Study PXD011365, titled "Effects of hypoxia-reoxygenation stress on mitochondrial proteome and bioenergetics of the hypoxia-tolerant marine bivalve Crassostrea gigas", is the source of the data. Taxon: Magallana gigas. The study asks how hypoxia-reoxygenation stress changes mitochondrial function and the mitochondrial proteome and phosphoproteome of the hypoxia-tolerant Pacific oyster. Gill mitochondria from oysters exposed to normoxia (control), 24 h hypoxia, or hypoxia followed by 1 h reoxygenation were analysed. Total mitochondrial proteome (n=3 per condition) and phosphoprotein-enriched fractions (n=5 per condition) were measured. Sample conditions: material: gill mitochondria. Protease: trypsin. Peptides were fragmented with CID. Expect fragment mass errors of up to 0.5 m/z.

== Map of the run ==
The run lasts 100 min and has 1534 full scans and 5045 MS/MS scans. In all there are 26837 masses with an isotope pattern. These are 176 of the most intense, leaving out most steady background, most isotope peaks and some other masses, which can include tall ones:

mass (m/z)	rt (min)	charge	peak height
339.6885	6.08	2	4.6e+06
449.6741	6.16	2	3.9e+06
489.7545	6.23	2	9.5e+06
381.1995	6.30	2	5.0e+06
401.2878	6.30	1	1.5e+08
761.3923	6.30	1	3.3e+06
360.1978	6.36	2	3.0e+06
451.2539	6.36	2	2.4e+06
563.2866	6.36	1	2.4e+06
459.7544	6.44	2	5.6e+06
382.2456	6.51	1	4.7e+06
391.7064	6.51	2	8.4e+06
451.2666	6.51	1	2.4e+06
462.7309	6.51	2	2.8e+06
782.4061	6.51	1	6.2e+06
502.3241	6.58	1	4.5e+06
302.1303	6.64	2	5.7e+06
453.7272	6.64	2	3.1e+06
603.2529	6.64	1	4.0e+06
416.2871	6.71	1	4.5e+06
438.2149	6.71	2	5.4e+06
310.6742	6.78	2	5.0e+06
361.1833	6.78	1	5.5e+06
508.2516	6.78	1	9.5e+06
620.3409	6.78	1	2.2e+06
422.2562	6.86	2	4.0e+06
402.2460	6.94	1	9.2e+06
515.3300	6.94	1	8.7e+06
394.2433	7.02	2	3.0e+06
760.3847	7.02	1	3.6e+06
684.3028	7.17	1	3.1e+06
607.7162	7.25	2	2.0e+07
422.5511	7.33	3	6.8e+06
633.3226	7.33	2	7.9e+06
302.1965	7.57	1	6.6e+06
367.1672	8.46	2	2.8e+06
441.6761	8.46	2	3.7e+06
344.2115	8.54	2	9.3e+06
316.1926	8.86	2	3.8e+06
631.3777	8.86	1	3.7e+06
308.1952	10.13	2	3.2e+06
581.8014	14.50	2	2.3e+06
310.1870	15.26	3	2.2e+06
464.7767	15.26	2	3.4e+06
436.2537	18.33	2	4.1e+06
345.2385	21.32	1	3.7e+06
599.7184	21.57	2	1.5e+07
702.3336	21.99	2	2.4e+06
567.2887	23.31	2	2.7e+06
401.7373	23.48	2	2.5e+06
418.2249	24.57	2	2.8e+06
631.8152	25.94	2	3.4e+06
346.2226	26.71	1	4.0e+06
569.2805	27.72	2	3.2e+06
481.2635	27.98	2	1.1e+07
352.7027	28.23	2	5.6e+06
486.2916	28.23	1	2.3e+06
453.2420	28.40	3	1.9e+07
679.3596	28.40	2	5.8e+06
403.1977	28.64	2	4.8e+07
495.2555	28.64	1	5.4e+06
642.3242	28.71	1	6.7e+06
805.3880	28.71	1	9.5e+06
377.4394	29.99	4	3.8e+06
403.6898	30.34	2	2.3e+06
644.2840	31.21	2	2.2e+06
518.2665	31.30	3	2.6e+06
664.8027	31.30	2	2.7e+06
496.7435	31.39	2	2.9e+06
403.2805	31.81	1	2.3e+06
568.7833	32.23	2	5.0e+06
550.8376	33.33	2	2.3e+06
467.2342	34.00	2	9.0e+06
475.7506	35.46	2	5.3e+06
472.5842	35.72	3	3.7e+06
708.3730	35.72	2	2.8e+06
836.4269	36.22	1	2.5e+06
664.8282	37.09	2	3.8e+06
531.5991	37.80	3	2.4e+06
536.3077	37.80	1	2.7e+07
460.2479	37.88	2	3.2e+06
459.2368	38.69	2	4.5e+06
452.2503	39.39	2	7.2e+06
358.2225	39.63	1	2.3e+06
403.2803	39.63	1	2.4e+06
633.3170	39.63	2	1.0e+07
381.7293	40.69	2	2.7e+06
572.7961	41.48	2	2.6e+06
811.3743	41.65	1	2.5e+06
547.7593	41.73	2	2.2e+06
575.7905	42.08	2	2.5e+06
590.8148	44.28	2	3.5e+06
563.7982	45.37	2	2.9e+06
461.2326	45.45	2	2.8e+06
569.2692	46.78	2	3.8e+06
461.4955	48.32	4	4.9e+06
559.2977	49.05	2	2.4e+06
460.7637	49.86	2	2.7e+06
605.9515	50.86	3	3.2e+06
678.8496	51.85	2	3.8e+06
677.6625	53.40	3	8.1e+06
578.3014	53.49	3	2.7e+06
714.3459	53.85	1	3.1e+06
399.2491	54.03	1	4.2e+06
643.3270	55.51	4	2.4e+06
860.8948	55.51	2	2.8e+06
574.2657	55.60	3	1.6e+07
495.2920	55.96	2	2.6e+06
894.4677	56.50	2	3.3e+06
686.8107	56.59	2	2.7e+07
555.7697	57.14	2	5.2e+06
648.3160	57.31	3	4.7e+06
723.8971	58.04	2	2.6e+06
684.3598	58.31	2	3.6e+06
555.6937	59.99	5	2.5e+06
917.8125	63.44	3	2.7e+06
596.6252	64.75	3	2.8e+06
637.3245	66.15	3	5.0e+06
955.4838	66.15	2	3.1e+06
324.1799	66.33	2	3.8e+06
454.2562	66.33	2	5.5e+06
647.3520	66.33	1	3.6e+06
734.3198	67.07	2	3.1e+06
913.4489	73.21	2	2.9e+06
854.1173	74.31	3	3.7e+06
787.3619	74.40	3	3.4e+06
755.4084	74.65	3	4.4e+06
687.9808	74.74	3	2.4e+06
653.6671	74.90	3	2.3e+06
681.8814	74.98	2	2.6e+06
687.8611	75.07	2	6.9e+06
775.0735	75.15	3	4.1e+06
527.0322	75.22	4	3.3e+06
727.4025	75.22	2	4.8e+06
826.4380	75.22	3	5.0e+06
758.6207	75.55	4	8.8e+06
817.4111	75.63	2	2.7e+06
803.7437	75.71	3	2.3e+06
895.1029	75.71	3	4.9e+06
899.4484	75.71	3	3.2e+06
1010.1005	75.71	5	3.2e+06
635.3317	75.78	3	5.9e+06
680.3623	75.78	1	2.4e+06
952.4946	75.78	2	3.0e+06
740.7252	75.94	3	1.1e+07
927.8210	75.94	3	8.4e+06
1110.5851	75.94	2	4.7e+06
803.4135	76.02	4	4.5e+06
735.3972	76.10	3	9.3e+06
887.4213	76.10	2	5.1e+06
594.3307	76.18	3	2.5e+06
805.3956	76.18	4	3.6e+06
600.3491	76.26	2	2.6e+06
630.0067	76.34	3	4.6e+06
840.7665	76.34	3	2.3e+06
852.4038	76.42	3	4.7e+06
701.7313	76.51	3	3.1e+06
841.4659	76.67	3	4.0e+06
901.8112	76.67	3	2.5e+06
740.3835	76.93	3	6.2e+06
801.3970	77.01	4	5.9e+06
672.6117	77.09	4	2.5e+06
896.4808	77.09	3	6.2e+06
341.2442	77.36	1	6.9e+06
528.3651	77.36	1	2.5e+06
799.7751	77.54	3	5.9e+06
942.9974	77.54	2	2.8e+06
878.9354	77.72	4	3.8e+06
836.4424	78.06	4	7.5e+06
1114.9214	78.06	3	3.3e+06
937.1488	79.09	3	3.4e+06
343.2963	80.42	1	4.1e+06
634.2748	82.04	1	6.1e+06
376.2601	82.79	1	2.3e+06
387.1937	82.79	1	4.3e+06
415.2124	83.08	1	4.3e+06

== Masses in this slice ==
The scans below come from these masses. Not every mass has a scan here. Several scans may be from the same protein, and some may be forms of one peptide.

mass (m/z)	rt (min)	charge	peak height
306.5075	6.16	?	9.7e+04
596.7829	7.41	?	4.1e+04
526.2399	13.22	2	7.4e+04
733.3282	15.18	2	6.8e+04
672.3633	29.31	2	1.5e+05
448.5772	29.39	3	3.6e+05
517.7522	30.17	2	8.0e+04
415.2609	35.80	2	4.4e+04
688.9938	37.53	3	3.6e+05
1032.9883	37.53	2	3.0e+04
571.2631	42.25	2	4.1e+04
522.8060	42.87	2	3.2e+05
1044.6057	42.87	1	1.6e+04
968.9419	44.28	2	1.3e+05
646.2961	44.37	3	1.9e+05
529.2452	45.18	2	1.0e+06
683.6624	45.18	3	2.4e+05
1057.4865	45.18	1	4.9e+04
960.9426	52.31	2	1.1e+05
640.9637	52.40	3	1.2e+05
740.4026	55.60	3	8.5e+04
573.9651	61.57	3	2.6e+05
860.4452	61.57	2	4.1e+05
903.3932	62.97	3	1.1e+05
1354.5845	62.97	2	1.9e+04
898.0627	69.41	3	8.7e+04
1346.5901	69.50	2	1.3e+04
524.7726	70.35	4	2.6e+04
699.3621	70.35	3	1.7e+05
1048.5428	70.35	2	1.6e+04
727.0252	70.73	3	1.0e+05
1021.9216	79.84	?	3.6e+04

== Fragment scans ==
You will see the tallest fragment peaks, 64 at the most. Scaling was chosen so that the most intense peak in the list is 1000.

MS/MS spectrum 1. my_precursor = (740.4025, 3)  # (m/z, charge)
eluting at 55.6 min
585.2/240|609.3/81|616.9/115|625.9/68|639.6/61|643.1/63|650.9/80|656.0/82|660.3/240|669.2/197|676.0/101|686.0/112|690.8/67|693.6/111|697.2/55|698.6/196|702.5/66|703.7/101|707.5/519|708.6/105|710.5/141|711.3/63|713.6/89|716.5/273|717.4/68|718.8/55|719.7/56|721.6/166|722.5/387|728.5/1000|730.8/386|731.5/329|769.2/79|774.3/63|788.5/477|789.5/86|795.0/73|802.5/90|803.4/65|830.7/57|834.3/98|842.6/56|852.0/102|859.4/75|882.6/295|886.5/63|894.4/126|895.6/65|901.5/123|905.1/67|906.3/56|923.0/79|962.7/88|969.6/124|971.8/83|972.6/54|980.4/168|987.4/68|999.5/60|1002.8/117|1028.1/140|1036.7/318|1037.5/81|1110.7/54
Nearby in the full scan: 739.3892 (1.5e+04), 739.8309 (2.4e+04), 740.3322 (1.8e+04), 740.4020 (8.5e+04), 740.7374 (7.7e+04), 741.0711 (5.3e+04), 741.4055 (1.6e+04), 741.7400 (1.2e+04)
What each peak is: y8 (788.5), y9 +I (901.5), y10 +T (1002.8), b8 (882.6), b9 +S (969.6), b11++ +TM(ox) (609.3), b13++ +TI (716.5), b15++ +N(deam)G (802.5), b16++ +V (852.0), b13-H2O++ (707.5), y8 13C (789.5)
Leading candidate: KVENGQLLSTM(ox)TIN(deam)GVSAVIK - highly likely
Source protein: Fatty acid-binding protein, adipocyte (CGI_10016767, K1P2H1, Magallana gigas)

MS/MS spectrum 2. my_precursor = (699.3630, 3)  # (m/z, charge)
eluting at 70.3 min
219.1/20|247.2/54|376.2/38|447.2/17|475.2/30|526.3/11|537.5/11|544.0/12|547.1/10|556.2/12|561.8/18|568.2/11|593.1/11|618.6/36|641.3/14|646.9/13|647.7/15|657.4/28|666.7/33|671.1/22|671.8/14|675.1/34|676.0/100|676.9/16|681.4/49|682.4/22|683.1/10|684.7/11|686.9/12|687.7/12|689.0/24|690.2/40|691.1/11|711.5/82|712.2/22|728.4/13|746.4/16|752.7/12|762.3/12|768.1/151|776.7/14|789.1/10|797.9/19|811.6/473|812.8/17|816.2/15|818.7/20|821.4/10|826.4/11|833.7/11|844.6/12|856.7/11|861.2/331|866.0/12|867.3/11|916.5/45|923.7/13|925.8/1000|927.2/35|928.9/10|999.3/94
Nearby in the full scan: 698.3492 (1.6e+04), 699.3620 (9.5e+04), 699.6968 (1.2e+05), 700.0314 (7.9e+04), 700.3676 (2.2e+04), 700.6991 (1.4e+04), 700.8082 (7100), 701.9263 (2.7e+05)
What each peak is: y10++ (618.6), y11++ +D (676.0), y12++ +A (711.5), y13++ +L (768.1), y14++ +S (811.6), y15++ +V (861.2), y16++ +E (925.8), y17++ +F (999.3), b2 +VF (247.2), b3 +E (376.2), b4 +V (475.2), y16-H2O++ (916.5), a2 (219.1)
Leading candidate: VFEVSLADLQNDEVSFRK - almost certain
Source protein: Small ribosomal subunit protein eS1 (CGI_10019707, K1QPM8, Magallana gigas)

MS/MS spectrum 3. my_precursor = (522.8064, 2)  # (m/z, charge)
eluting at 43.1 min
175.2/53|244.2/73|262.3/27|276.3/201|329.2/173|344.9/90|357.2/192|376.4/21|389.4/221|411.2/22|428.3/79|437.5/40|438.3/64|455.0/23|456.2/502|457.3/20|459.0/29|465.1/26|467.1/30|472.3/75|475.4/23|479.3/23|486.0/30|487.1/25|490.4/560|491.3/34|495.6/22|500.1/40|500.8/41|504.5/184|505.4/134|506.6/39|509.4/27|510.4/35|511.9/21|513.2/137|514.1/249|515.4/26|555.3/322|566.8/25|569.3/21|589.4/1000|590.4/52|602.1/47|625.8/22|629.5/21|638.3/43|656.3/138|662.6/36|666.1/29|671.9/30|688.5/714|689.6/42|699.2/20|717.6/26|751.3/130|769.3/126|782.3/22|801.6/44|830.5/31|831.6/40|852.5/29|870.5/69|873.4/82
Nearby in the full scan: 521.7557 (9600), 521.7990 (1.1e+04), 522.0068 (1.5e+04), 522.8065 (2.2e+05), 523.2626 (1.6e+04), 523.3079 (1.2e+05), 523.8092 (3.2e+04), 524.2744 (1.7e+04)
What each peak is: y1 +R (175.2), y2 +T (276.3), y3 +I (389.4), y4 +T (490.4), y5 +V (589.4), y6 +V (688.5), y6++ (344.9), y7 +I (801.6), b3 +AGD (244.2), b4 +I (357.2), b5 +V (456.2), b6 +V (555.3), b7 +T (656.3), b8 +I (769.3), b9 +T (870.5), y4-H2O (472.3), b5-H2O (438.3), b8-H2O (751.3), b9-H2O (852.5), a4 (329.2), precursor-H2O++ (514.1), b5 13C (457.3), y4 13C (491.3), y5 13C (590.4), y6 13C (689.6)
Leading candidate: AGDIVVTITR - almost certain
Source protein: Fatty acid-binding protein, adipocyte (CGI_10016767, K1P2H1, Magallana gigas)

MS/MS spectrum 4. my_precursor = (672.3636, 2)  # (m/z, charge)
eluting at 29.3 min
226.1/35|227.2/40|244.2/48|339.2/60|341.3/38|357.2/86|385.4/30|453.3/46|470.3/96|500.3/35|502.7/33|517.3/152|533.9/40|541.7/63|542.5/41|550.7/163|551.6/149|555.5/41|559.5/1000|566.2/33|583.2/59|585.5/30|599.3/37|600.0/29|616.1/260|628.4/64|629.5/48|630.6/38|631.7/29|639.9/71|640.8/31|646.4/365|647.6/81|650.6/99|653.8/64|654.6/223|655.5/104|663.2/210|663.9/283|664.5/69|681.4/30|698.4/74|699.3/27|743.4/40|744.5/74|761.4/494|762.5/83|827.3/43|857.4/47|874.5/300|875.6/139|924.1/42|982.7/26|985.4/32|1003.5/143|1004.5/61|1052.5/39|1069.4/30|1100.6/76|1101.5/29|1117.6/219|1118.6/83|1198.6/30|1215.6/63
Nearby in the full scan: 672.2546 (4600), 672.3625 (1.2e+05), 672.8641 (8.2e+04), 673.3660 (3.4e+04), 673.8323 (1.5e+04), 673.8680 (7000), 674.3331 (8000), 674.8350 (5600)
What each peak is: y4 (517.3), y5 +E (646.4), y6 +D (761.4), y7 +L (874.5), y8 +E (1003.5), y9 +N (1117.6), y9++ (559.5), y10++ +L (616.1), b2 +LL (227.2), b3 +N (341.3), b4 +E (470.3), b5 +L (583.2), b6 +D (698.4), b7 +E (827.3), b9 +NQ (1069.4), y3-H2O (385.4), y4-NH3 (500.3), y5-H2O (628.4), y6-H2O (743.4), y6-NH3 (744.5), y7-NH3 (857.4), y8-H2O (985.4), y9-NH3 (1100.6), b4-NH3 (453.3), b6-NH3 (681.4), b9-NH3 (1052.5), precursor-H2O++ (663.2), y5 13C (647.6), b6 13C (699.3), y6 13C (762.5), y7 13C (875.6), y8 13C (1004.5), y9-NH3 13C (1101.5), y9 13C (1118.6)
Leading candidate: LLNELDENQKK - almost certain
Source protein: Uncharacterized protein (A0A8W8K6Y0, Magallana gigas)

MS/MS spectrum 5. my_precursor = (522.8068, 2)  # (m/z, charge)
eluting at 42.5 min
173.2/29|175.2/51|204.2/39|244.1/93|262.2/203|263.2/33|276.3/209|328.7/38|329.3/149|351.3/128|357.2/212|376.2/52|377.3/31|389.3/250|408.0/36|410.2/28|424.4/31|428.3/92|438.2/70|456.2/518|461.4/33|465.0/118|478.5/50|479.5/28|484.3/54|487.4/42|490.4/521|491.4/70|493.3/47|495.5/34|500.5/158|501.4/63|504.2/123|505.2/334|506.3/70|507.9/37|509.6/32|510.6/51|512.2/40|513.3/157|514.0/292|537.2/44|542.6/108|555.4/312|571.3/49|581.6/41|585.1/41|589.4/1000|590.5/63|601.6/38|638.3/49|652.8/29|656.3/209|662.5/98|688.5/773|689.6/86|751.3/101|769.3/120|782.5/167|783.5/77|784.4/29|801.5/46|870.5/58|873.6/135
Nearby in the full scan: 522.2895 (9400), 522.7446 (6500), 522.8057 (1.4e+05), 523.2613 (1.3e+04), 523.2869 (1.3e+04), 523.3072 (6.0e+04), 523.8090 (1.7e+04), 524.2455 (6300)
Same precursor as scan 3. Shared peaks include scan 3's b9, y1, y2, y3, y4, y5, y6 and y7.
What each peak is: y1 +R (175.2), y2 +T (276.3), y3 +I (389.3), y4 +T (490.4), y5 +V (589.4), y6 +V (688.5), y7 +I (801.5), y9++ +GD (487.4), b3 +AGD (244.1), b4 +I (357.2), b5 +V (456.2), b6 +V (555.4), b7 +T (656.3), b9 +IT (870.5), y5-H2O (571.3), b5-H2O (438.2), a4 (329.3), a5 (428.3), precursor-H2O++ (514.0), y4 13C (491.4), y5 13C (590.5), y6 13C (689.6)
Leading candidate: AGDIVVTITR - almost certain
Source protein: Fatty acid-binding protein, adipocyte (CGI_10016767, K1P2H1, Magallana gigas)

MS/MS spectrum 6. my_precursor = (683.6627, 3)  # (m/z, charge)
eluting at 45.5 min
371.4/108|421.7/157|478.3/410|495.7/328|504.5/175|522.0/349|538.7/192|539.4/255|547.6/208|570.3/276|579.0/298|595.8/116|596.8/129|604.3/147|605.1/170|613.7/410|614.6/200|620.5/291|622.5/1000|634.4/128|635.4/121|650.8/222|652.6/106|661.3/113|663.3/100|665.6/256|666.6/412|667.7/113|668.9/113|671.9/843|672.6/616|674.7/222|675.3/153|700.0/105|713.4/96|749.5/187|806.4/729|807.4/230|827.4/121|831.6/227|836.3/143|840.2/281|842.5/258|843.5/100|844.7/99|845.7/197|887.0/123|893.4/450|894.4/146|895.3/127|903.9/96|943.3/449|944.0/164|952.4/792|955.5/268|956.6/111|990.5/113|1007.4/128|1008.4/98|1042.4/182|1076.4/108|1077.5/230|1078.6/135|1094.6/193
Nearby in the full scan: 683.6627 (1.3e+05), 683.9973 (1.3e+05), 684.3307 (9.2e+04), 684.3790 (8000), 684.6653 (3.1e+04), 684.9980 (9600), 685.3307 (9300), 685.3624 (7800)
What each peak is: y5 (634.4), y6 +D (749.5), y7 +G (806.4), y8 +S (893.4), y9 +N (1007.4), y9++ (504.5), y10 +S (1094.6), y11++ +I (604.3), y12++ +E (668.9), y15++ +PNM (840.2), y16++ +Q (903.9), b3 +KNQ (371.4), b6 +PNM (713.4), b7 +E (842.5), b7++ (421.7), b8 +I (955.5), b8++ (478.3), b9 +S (1042.4), b9++ (522.0), b10++ +N (579.0), b11++ +S (622.5), b12++ +G (650.8), b17++ (952.4), y7 13C (807.4), b7 13C (843.5), y8 13C (894.4), b8 13C (956.6), y9 13C (1008.4)
Leading candidate: KNQPNMEISNSGDSWTIK - almost certain
Source protein: Fatty acid-binding protein, adipocyte (CGI_10016767, K1P2H1, Magallana gigas)

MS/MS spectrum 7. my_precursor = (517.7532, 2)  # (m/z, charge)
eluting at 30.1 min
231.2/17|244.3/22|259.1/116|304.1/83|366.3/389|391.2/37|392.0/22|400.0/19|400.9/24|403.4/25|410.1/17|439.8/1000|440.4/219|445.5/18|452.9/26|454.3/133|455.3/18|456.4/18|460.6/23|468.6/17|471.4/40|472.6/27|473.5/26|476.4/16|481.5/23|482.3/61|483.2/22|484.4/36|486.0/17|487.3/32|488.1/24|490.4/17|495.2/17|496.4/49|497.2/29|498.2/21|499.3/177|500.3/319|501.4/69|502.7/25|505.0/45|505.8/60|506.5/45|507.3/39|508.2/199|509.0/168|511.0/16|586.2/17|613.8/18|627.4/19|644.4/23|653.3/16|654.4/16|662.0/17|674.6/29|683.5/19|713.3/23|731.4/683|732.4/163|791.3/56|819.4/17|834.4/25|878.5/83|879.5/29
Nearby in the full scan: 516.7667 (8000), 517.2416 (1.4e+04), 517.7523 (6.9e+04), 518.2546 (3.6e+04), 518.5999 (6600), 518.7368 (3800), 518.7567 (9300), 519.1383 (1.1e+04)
What each peak is: y2 +PK (244.3), y3 +M(ox) (391.2), y6 +PQD (731.4), y6++ (366.3), y7 +F (878.5), y7++ (439.8), b3 +GVF (304.1), b6 +PQD (644.4), b7 +M(ox) (791.3), y6-H2O (713.3), y6 13C (732.4), y7 13C (879.5)
Leading candidate: GVFPQDM(ox)PK - highly likely
Source protein: Heme-binding protein 2 (A0A8W8MFS7, Magallana gigas)

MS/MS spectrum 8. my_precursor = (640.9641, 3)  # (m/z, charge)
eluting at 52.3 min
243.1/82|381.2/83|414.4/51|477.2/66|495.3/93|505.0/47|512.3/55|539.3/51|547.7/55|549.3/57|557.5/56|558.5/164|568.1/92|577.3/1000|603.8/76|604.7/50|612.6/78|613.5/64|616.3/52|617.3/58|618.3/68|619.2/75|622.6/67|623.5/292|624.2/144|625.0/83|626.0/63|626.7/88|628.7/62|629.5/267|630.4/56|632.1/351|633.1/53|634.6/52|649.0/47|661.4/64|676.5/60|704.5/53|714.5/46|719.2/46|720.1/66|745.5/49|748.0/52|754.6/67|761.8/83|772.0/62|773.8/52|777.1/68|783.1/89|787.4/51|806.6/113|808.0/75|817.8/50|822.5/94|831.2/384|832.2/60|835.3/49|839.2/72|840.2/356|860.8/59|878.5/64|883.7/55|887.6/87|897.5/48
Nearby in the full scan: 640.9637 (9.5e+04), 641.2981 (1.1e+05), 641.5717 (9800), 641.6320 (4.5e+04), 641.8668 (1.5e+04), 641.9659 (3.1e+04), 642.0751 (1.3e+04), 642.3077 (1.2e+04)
Compared with scan 6, the neutral mass is about 128.10 Da lighter. Shared peaks include that scan's y7 and y15++. Shifted by that mass, divided by the ion's charge: scan 6's b3 to 243.1 (b2 here), b11++ to 558.5 (b10++ here).
What each peak is: y7 (806.6), y15++ (840.2), b2 +NQ (243.1), b10++ (558.5), y9-H2O++ (495.3), b15-H2O++ (822.5), b15++ or y15-H2O++ (831.2)
Leading candidate: NQPNMEISNSGDSWTIK - highly likely
Source protein: Fatty acid-binding protein, adipocyte (CGI_10016767, K1P2H1, Magallana gigas)

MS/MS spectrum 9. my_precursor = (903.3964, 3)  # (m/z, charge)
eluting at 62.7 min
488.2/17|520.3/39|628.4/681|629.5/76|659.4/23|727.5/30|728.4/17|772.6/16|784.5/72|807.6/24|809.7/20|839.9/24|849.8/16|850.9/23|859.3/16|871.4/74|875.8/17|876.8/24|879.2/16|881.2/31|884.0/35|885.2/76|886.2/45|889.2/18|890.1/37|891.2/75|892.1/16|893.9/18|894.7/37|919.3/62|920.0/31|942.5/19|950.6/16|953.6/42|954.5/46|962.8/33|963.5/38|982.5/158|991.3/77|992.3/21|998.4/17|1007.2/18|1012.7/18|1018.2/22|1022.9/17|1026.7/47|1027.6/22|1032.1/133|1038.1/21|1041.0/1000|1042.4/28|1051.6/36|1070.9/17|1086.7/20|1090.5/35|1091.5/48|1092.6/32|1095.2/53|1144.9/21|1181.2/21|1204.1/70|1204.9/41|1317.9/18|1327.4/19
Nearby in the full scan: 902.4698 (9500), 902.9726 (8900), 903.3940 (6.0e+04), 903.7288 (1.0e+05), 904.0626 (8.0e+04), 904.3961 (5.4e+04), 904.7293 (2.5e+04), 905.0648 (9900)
What each peak is: y5 (628.4), y6 +V (727.5), y7 +G (784.5), y8 +S (871.4), y18++ (1051.6), y19++ +S (1095.2), b4 (520.3), b14++ (884.0), b18++ (1041.0), b17-H2O++ (982.5), b18-H2O++ (1032.1), y5 13C (629.5), y6 13C (728.4)
Leading candidate: WSFVSSDNM(ox)EQYM(ox)EASGVPENLR - almost certain
Source protein: Fatty acid-binding protein, adipocyte (CGI_10016767, K1P2H1, Magallana gigas)

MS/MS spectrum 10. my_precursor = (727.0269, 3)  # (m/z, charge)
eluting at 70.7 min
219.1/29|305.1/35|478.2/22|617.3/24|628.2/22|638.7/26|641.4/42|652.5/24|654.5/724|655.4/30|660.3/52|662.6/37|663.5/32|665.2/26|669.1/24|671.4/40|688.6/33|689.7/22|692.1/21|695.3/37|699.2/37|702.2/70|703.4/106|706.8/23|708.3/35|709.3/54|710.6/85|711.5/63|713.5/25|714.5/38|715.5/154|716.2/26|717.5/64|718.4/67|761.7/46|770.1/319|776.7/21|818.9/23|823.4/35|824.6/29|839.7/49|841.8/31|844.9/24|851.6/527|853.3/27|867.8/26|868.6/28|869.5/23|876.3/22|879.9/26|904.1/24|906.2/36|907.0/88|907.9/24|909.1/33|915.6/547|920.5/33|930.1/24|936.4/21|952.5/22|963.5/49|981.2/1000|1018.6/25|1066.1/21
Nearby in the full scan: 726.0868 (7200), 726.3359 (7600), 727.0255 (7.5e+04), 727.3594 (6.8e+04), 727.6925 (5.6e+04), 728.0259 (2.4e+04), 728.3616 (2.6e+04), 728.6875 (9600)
What each peak is: y6 (660.3), y13++ (688.6), y14++ +Y (770.1), y15++ +Y (851.6), y16++ +Q (915.6), y17++ +M (981.2), y17+++ (654.5), b2 +AF (219.1), b4 +MQ (478.2), b8 (1018.6)
Leading candidate: AFMQYYDVVMGVN(deam)KGNLTK - about even or AFMQYYDVVMGVNKGN(deam)LTK - less likely
These differ only in where the modification sits.
Source protein: Carboxymuconolactone decarboxylase-like domain-containing protein (A0A8W8ITX1, Magallana gigas), if the peptide is right

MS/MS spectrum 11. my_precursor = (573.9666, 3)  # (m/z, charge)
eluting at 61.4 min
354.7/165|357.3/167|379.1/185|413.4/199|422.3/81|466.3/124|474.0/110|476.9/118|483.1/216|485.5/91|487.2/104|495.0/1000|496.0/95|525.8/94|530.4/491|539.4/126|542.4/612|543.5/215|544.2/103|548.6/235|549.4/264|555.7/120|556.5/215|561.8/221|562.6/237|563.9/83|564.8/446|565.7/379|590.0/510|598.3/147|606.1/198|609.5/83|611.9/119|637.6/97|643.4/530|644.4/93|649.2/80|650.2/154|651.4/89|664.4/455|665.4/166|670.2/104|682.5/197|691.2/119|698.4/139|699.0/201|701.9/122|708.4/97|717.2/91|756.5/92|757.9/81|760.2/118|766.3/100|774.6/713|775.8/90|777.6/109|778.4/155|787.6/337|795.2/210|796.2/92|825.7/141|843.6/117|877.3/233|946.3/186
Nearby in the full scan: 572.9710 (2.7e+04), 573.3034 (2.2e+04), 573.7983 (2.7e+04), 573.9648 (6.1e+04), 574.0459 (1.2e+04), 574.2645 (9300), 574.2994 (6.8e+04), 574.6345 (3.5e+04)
What each peak is: y3 +PLK (357.3), y4 +Q (485.5), y5 +G (542.4), y6 +T (643.4), y7 +L (756.5), y8 +S (843.6), y8++ (422.3), b6 (691.2), b10++ (539.4), b11++ +T (590.0), b13++ +GQ (682.5), b15++ +PL (787.6), b10-H2O++ (530.4), y5 13C (543.5), y6 13C (644.4)
Leading candidate: IGEEFDSVSLTGQPLK - almost certain
Source protein: Fatty acid-binding protein, adipocyte (CGI_10016767, K1P2H1, Magallana gigas)

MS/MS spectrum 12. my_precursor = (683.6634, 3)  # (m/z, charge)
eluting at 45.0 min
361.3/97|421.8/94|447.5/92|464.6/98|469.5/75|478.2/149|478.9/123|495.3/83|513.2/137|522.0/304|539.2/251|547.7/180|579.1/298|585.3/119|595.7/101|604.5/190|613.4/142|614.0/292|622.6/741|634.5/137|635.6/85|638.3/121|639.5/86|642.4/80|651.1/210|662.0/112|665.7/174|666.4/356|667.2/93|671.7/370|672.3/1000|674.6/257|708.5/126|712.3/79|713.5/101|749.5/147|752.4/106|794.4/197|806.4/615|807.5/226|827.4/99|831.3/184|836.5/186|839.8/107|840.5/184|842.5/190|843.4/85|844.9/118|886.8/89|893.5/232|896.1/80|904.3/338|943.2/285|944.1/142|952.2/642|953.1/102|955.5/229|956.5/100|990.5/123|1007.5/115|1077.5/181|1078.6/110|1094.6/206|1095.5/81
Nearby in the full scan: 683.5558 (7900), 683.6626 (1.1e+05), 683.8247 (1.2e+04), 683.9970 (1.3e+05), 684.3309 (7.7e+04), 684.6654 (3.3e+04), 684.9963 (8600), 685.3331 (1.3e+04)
The same precursor as scan 6. Recurring here: that scan's y5, y6, y7, y8, y9, y10, y11++ and y16++.
What each peak is: y3 +TIK (361.3), y5 +SW (634.5), y6 +D (749.5), y7 +G (806.4), y8 +S (893.5), y8++ (447.5), y9 +N (1007.5), y10 +S (1094.6), y11++ +I (604.5), y16++ (904.3), b6 (713.5), b7 +E (842.5), b7++ (421.8), b8 +I (955.5), b9++ +S (522.0), b10++ +N (579.1), b11++ +S (622.6), b12++ +G (651.1), b13++ +D (708.5), b15++ +SW (844.9), b17++ +TI (952.2), b8-H2O++ (469.5), y7 13C (807.5), b7 13C (843.4), b8 13C (956.5), y10 13C (1095.5)
Leading candidate: KNQPNMEISNSGDSWTIK - almost certain
Source protein: Fatty acid-binding protein, adipocyte (CGI_10016767, K1P2H1, Magallana gigas)

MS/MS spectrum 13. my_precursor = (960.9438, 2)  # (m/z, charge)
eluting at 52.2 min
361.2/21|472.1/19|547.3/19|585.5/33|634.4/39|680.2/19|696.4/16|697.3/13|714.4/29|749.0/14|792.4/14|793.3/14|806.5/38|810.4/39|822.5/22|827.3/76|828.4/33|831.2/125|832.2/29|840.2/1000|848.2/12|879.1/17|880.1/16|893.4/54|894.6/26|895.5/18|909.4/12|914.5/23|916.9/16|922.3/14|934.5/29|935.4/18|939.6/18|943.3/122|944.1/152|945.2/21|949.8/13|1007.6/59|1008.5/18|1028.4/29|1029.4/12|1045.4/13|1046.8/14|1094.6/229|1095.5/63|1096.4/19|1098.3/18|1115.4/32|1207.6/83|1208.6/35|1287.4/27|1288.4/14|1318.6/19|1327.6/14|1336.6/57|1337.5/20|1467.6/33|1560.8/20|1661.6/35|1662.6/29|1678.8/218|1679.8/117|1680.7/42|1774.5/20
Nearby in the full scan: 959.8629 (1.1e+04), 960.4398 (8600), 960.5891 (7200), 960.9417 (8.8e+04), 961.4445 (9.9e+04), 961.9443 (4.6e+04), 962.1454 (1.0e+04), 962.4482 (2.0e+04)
Compared with scan 6, the neutral mass is about 128.09 Da lighter. Recurring here: scan 6's y5, y7, y8, y9, y10 and y15++. Moved by the same mass: that scan's b6 to 585.5 (b5 here), b7 to 714.4 (b6 here), b8 to 827.3 (b7 here), b9 to 914.5 (b8 here).
What each peak is: y3 +TIK (361.2), y4 +W (547.3), y5 +S (634.4), y7 +GD (806.5), y8 +S (893.4), y9 +N (1007.6), y10 +S (1094.6), y11 +I (1207.6), y12 +E (1336.6), y13 +M (1467.6), y15 +PN (1678.8), y15++ (840.2), b5 (585.5), b6 +E (714.4), b7 +I (827.3), b8 +S (914.5), b9 +N (1028.4), b10 +S (1115.4), b12 +GD (1287.4), b15 +SWT (1661.6), y15-H2O++ (831.2), b7-NH3 (810.4), b7 13C (828.4), y8 13C (894.6), y9 13C (1008.5), b9 13C (1029.4), y10 13C (1095.5), y11 13C (1208.6), b12 13C (1288.4), y12 13C (1337.5), b15 13C (1662.6), y15 13C (1679.8)
Leading candidate: NQPNMEISNSGDSWTIK - almost certain
Source protein: Fatty acid-binding protein, adipocyte (CGI_10016767, K1P2H1, Magallana gigas)

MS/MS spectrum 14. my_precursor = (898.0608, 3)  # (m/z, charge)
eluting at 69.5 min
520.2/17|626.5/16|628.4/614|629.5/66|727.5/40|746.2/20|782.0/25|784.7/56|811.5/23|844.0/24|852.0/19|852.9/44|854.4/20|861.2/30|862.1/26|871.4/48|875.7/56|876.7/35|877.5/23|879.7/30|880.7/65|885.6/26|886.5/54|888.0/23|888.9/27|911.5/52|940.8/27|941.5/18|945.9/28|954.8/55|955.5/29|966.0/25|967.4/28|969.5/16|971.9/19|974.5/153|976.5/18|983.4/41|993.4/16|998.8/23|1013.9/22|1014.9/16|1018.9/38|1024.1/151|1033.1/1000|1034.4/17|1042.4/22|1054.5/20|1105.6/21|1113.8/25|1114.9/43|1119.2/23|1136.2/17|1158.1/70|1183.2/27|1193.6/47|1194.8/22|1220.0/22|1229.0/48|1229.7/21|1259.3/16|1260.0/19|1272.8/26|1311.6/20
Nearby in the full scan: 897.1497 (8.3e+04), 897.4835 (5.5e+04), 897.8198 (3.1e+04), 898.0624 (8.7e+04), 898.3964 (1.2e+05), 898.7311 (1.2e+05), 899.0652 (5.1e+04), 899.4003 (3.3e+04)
Relative to scan 9, the neutral mass is about 16.01 Da lighter. The peaks in common include that scan's y5, y6 and y8. Moved by the same mass, divided by the ion's charge: that scan's b18++ to 1033.1.
What each peak is: y5 (628.4), y6 +V (727.5), y8 +SG (871.4), y15++ (885.6), b11 (1311.6), b18++ (1033.1), b17-H2O++ (974.5), b18-H2O++ (1024.1), y5 13C (629.5)
Leading candidate: WSFVSSDNMEQYM(ox)EASGVPENLR - highly likely
Source protein: Fatty acid-binding protein, adipocyte (CGI_10016767, K1P2H1, Magallana gigas)

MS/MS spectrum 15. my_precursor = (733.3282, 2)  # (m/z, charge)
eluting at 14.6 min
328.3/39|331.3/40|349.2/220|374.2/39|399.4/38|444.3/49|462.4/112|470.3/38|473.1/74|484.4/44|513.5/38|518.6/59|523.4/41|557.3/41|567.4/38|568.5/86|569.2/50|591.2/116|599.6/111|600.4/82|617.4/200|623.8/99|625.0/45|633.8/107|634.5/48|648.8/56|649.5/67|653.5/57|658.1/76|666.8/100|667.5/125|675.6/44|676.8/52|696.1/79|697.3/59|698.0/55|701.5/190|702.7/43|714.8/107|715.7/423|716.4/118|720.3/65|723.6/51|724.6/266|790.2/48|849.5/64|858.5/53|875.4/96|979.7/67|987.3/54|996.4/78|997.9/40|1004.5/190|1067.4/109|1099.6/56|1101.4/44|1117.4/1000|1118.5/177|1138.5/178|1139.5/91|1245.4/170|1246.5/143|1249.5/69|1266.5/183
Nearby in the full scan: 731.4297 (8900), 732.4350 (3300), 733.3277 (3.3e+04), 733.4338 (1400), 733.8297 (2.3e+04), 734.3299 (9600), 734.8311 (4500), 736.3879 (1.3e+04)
What each peak is: y3 +KSD (349.2), y4 +L (462.4), y5 +E (591.2), y6 +E (720.3), y7 +E (849.5), y8 +M(ox) (996.4), y9 +A (1067.4), y10 +A (1138.5), y11 +Q (1266.5), y11++ (633.8), y12++ +Q (698.0), b3 +AQQ (328.3), b4 +A (399.4), b5 +A (470.3), b6 +M(ox) (617.4), b8 +EE (875.4), b9 +E (1004.5), b10 +L (1117.4), b11 +K (1245.4), b12++ +S (666.8), y3-H2O (331.3), y4-H2O (444.3), y11-NH3 (1249.5), b9-NH3 (987.3), b10-H2O (1099.6), precursor-H2O++ (724.6), b10 13C (1118.5), y10 13C (1139.5), b11 13C (1246.5)
Leading candidate: AQQAAM(ox)EEELKSD - almost certain
Source protein: a variant or close relative of Uncharacterized protein (A0A8W8K6Y0, Magallana gigas)

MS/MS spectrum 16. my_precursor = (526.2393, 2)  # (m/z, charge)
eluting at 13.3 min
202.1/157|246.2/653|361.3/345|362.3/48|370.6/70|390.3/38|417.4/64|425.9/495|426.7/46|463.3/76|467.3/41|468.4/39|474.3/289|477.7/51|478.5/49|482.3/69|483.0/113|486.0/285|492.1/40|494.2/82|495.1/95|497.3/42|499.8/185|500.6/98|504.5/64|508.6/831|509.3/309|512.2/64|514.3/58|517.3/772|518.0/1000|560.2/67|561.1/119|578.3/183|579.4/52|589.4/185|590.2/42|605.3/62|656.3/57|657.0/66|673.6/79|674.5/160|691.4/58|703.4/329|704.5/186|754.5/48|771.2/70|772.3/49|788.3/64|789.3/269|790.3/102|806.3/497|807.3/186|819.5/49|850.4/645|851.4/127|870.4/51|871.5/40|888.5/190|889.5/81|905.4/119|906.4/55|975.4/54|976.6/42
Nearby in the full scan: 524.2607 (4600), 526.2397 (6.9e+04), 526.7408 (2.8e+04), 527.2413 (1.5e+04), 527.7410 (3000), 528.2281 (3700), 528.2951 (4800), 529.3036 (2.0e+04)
What each peak is: y2 +VK (246.2), y3 +D (361.3), y4 +L (474.3), y5 +D (589.4), y6 +N (703.4), y7 +M(ox) (850.4), y7++ (425.9), y8++ +N (483.0), b2 +SN (202.1), b4 +M(ox)N (463.3), b5 +D (578.3), b6 +L (691.4), b7 +D (806.3), b8 +V (905.4), b5-H2O (560.2), b5-NH3 (561.1), b7-H2O (788.3), b7-NH3 (789.3), precursor-H2O++ (517.3), y3 13C (362.3), b5 13C (579.4), y5 13C (590.2), y6 13C (704.5), b7-NH3 13C (790.3), b7 13C (807.3), y7 13C (851.4), b8 13C (906.4)
Leading candidate: SNM(ox)NDLDVK - almost certain
Source protein: Uncharacterized protein (A0A8W8K6Y0, Magallana gigas)

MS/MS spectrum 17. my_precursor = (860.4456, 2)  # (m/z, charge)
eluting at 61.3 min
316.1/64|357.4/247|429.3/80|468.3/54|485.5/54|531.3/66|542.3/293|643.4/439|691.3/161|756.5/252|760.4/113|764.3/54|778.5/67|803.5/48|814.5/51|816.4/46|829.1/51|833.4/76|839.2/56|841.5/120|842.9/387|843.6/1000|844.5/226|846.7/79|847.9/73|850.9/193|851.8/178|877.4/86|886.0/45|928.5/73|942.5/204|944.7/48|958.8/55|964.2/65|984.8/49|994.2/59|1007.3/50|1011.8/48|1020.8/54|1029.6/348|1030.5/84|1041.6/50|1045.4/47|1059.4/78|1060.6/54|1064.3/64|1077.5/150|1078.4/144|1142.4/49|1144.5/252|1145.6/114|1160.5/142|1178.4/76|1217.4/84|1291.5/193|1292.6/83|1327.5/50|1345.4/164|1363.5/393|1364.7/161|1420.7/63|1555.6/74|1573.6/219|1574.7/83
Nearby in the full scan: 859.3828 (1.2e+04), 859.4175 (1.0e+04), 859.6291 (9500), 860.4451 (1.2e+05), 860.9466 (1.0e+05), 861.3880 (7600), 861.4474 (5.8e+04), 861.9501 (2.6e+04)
The same neutral mass as scan 11, at another charge and at about the same time. Recurring here: that scan's b6, y3, y4, y5, y6, y7 and y8.
What each peak is: y3 +PLK (357.4), y4 +Q (485.5), y5 +G (542.3), y6 +T (643.4), y7 +L (756.5), y8 +S (843.6), y9 +V (942.5), y10 +S (1029.6), y11 +D (1144.5), y12 +F (1291.5), y13 +E (1420.7), b4 (429.3), b6 +FD (691.3), b7 +S (778.5), b8 +V (877.4), b10 +SL (1077.5), b11 +T (1178.4), b13 +GQ (1363.5), b15 +PL (1573.6), y4-NH3 (468.3), b7-H2O (760.4), b10-H2O (1059.4), b11-H2O (1160.5), y8 13C (844.5), y10 13C (1030.5), b10-H2O 13C (1060.6), y11 13C (1145.6), y12 13C (1292.6), b13 13C (1364.7), b15 13C (1574.7)
Leading candidate: IGEEFDSVSLTGQPLK - almost certain
Source protein: Fatty acid-binding protein, adipocyte (CGI_10016767, K1P2H1, Magallana gigas)

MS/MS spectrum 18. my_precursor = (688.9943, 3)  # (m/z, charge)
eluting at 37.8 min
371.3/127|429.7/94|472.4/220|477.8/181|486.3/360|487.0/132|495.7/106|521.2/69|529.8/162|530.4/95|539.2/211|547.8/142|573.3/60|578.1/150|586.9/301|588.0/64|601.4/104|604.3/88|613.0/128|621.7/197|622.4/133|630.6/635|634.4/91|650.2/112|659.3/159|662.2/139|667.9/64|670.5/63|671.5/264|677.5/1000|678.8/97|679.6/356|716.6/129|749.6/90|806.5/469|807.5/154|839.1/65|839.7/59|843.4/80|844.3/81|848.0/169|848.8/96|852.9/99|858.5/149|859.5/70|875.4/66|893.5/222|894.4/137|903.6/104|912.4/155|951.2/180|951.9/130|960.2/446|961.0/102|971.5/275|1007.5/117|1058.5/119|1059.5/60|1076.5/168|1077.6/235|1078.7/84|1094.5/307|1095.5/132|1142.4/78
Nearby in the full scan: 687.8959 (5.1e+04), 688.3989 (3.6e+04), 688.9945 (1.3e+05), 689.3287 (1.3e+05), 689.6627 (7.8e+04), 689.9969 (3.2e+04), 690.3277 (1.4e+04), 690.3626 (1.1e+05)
Compared with scan 12, the neutral mass is about 15.99 Da heavier. The peaks in common include scan 12's y5, y7, y8, y9, y10 and y11++. Moved by the same mass, divided by the ion's charge: that scan's b7 to 858.5, b8 to 971.5, b9++ to 529.8, b10++ to 586.9, b11++ to 630.6.
What each peak is: y5 (634.4), y7 +GD (806.5), y8 +S (893.5), y9 +N (1007.5), y10 +S (1094.5), y10++ (547.8), y11++ +I (604.3), y15++ (848.0), b3 +KNQ (371.3), b7 (858.5), b8 +I (971.5), b8++ (486.3), b9 +S (1058.5), b9++ (529.8), b10++ +N (586.9), b11++ +S (630.6), b13++ +GD (716.6), b15++ +SW (852.9), b16++ +T (903.6), b17++ +I (960.2), y8-H2O (875.4), y15-H2O++ (839.1), y7 13C (807.5), b7 13C (859.5), y8 13C (894.4), b9 13C (1059.5), y10 13C (1095.5)
Leading candidate: KNQPNM(ox)EISNSGDSWTIK - almost certain
Source protein: Fatty acid-binding protein, adipocyte (CGI_10016767, K1P2H1, Magallana gigas)

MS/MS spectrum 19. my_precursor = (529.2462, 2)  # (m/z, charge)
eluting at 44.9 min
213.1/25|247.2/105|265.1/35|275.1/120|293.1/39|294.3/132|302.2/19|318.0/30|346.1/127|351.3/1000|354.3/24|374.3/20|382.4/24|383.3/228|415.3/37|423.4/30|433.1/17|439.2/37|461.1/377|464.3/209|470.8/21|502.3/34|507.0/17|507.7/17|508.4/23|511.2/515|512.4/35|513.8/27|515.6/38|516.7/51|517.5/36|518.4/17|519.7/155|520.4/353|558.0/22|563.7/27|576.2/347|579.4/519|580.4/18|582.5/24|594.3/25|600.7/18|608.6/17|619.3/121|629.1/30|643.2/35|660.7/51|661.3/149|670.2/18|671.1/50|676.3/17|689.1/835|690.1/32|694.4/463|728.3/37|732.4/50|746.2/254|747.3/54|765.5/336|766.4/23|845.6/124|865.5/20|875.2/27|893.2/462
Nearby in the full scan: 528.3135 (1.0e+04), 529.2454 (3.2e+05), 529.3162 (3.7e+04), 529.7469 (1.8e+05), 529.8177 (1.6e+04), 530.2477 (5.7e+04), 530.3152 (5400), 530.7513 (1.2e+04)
What each peak is: y2 +FK (294.3), y3 +G (351.3), y4 +I (464.3), y5 +D (579.4), y6 +D (694.4), y7 +A (765.5), y7++ (383.3), b2 +EY (293.1), b5 +ADD (594.3), y6-H2O (676.3), b2-H2O (275.1), b3-H2O (346.1), b4-H2O (461.1), b5-H2O (576.2), b7-H2O (746.2), a2 (265.1), precursor-H2O++ (520.4), y5 13C (580.4), y7 13C (766.4)
Leading candidate: EYADDIGFK - almost certain
Source protein: Small ribosomal subunit protein uS14 (CGI_10001106, K1PVF2, Magallana gigas)

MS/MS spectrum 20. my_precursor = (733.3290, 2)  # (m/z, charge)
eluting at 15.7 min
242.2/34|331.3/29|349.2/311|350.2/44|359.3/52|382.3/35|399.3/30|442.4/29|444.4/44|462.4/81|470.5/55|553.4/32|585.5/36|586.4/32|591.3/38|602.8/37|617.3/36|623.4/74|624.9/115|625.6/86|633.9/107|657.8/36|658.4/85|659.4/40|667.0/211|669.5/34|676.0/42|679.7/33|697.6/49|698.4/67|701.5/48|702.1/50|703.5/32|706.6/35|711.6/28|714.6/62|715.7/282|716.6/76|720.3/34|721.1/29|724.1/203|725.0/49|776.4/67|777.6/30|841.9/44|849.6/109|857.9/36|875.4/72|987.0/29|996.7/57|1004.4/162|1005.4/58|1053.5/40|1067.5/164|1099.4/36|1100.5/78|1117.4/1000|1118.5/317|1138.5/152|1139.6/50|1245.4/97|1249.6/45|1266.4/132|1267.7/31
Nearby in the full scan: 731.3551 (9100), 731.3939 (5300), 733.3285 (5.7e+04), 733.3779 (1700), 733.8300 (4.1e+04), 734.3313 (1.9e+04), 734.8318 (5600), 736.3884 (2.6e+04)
The same precursor as scan 15. Recurring here: that scan's y4, y5, y6, y7, y9, y10, y11 and y11++.
What each peak is: y3 +KSD (349.2), y4 +L (462.4), y5 +E (591.3), y6 +E (720.3), y7 +E (849.6), y9 +AM(ox) (1067.5), y10 +A (1138.5), y11 +Q (1266.4), y11++ (633.9), b4 (399.3), b6 +AM(ox) (617.3), b8 +EE (875.4), b9 +E (1004.4), b10 +L (1117.4), b11 +K (1245.4), b12++ +S (667.0), y4-H2O (444.4), y11-NH3 (1249.6), y11-H2O++ (624.9), b4-NH3 (382.3), b10-H2O (1099.4), b10-NH3 (1100.5), a5 (442.4), precursor-H2O++ (724.1), y3 13C (350.2), b9 13C (1005.4), b10 13C (1118.5), y10 13C (1139.6)
Leading candidate: AQQAAM(ox)EEELKSD - almost certain
Source protein: a variant or close relative of Uncharacterized protein (A0A8W8K6Y0, Magallana gigas)

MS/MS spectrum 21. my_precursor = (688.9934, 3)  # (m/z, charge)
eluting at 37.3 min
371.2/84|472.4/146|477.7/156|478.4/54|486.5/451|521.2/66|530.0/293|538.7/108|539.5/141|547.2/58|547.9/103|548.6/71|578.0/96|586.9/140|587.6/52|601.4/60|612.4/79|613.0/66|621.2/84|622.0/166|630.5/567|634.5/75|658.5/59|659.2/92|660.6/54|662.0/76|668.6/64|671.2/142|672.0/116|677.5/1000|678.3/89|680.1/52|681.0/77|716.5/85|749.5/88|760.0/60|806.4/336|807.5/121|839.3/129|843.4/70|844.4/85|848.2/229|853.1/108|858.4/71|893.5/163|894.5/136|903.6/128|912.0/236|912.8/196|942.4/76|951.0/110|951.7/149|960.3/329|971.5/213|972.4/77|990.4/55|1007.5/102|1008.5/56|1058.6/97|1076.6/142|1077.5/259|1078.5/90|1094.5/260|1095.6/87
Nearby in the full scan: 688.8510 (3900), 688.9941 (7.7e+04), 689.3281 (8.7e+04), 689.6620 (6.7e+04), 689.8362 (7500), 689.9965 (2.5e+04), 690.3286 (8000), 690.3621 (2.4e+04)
The same precursor as scan 18. Recurring here: scan 18's b17++, y5, y7, y8, y9, y10, y10++ and y15++.
What each peak is: y4 (547.2), y5 +S (634.5), y6 +D (749.5), y7 +G (806.4), y8 +S (893.5), y9 +N (1007.5), y10 +S (1094.5), y10++ (547.9), y15++ (848.2), y16++ +Q (912.0), b3 +KNQ (371.2), b7 (858.4), b8 +I (971.5), b8++ (486.5), b9 +S (1058.6), b9++ (530.0), b10++ +N (586.9), b11++ +S (630.5), b13++ +GD (716.5), b14++ +S (760.0), b15++ +W (853.1), b17++ +TI (960.3), y9-NH3 (990.4), b10-H2O++ (578.0), b17-H2O++ (951.0), y7 13C (807.5), b8 13C (972.4), y9 13C (1008.5), y10 13C (1095.6)
Leading candidate: KNQPNM(ox)EISNSGDSWTIK - almost certain
Source protein: Fatty acid-binding protein, adipocyte (CGI_10016767, K1P2H1, Magallana gigas)

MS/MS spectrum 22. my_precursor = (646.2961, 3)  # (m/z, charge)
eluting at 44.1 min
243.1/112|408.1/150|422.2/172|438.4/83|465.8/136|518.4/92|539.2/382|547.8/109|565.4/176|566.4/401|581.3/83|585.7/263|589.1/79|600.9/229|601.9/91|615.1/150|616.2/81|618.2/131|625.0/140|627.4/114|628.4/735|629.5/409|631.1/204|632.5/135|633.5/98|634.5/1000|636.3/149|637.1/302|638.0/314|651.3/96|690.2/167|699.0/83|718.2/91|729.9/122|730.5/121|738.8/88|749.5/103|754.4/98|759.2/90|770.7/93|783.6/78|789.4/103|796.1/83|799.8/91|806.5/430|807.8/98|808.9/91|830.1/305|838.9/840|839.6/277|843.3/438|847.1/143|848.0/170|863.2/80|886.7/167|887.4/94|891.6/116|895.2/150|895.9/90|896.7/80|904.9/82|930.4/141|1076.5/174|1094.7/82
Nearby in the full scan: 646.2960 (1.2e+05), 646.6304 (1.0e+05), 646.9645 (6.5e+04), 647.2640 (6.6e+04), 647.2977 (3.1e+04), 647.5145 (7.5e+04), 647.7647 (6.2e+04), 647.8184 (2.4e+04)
Relative to scan 13, the neutral mass is about 15.99 Da heavier. Shared peaks include that scan's y5 and y7. Shifted by that mass, divided by the ion's charge: that scan's b7 to 843.3, b8 to 930.4, y15++ to 848.0.
What each peak is: y5 (634.5), y6 +D (749.5), y7 +G (806.5), y10++ +SNS (547.8), y15++ (848.0), b2 +NQ (243.1), b7 (843.3), b8 +S (930.4), b8++ (465.8), b10++ +NS (566.4), b16++ (895.9)
Leading candidate: NQPNM(ox)EISNSGDSWTIK - almost certain
Source protein: Fatty acid-binding protein, adipocyte (CGI_10016767, K1P2H1, Magallana gigas)

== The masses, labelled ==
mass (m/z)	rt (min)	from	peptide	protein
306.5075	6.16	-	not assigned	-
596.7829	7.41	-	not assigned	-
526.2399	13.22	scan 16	SNM(ox)NDLDVK	Uncharacterized protein (A0A8W8K6Y0)
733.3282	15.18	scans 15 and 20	AQQAAM(ox)EEELKSD	a variant or close relative of Uncharacterized protein (A0A8W8K6Y0)
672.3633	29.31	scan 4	LLNELDENQKK	Uncharacterized protein (A0A8W8K6Y0)
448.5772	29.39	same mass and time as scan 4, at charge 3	LLNELDENQKK	Uncharacterized protein (A0A8W8K6Y0)
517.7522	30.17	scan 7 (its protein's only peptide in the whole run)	GVFPQDM(ox)PK	Heme-binding protein 2 (A0A8W8MFS7) (rests on one peptide)
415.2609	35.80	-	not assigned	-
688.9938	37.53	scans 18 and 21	KNQPNM(ox)EISNSGDSWTIK	Fatty acid-binding protein, adipocyte (K1P2H1)
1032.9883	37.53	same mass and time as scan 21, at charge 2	KNQPNM(ox)EISNSGDSWTIK	Fatty acid-binding protein, adipocyte (K1P2H1)
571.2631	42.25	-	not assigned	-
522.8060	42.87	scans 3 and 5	AGDIVVTITR	Fatty acid-binding protein, adipocyte (K1P2H1)
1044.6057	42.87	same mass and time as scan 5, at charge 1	AGDIVVTITR	Fatty acid-binding protein, adipocyte (K1P2H1)
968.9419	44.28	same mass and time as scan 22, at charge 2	NQPNM(ox)EISNSGDSWTIK	Fatty acid-binding protein, adipocyte (K1P2H1)
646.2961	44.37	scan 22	NQPNM(ox)EISNSGDSWTIK	Fatty acid-binding protein, adipocyte (K1P2H1)
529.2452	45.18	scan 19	EYADDIGFK	Small ribosomal subunit protein uS14 (K1PVF2)
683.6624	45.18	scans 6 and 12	KNQPNMEISNSGDSWTIK	Fatty acid-binding protein, adipocyte (K1P2H1)
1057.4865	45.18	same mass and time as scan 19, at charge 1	EYADDIGFK	Small ribosomal subunit protein uS14 (K1PVF2)
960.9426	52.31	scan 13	NQPNMEISNSGDSWTIK	Fatty acid-binding protein, adipocyte (K1P2H1)
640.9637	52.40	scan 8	NQPNMEISNSGDSWTIK	Fatty acid-binding protein, adipocyte (K1P2H1)
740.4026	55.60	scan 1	KVENGQLLSTM(ox)TIN(deam)GVSAVIK	Fatty acid-binding protein, adipocyte (K1P2H1)
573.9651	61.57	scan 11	IGEEFDSVSLTGQPLK	Fatty acid-binding protein, adipocyte (K1P2H1)
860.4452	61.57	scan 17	IGEEFDSVSLTGQPLK	Fatty acid-binding protein, adipocyte (K1P2H1)
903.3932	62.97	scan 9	WSFVSSDNM(ox)EQYM(ox)EASGVPENLR	Fatty acid-binding protein, adipocyte (K1P2H1)
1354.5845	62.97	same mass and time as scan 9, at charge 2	WSFVSSDNM(ox)EQYM(ox)EASGVPENLR	Fatty acid-binding protein, adipocyte (K1P2H1)
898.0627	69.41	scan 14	WSFVSSDNMEQYM(ox)EASGVPENLR	Fatty acid-binding protein, adipocyte (K1P2H1)
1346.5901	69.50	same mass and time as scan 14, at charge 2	WSFVSSDNMEQYM(ox)EASGVPENLR	Fatty acid-binding protein, adipocyte (K1P2H1)
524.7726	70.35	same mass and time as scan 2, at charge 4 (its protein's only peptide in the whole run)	VFEVSLADLQNDEVSFRK	Small ribosomal subunit protein eS1 (K1QPM8) (rests on one peptide)
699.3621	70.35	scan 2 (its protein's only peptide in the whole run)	VFEVSLADLQNDEVSFRK	Small ribosomal subunit protein eS1 (K1QPM8) (rests on one peptide)
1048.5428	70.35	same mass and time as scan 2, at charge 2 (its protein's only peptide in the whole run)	VFEVSLADLQNDEVSFRK	Small ribosomal subunit protein eS1 (K1QPM8) (rests on one peptide)
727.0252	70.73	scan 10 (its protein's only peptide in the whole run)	AFMQYYDVVMGVN(deam)KGNLTK (uncertain)	Carboxymuconolactone decarboxylase-like domain-containing protein (A0A8W8ITX1), if the peptide is right (rests on one peptide)
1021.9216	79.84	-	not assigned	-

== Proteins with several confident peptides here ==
- Scans 1, 3, 5, 6, 8, 9, 11, 12, 13, 14, 17, 18, 21 and 22: 6 peptides of Fatty acid-binding protein, adipocyte (CGI_10016767, K1P2H1, Magallana gigas). These scans cover residues 8-30, 35-52, 66-81 and 97-127 of its 131 residues.
- Scans 4, 15, 16 and 20: 3 peptides of Uncharacterized protein (A0A8W8K6Y0, Magallana gigas) or of its close relatives.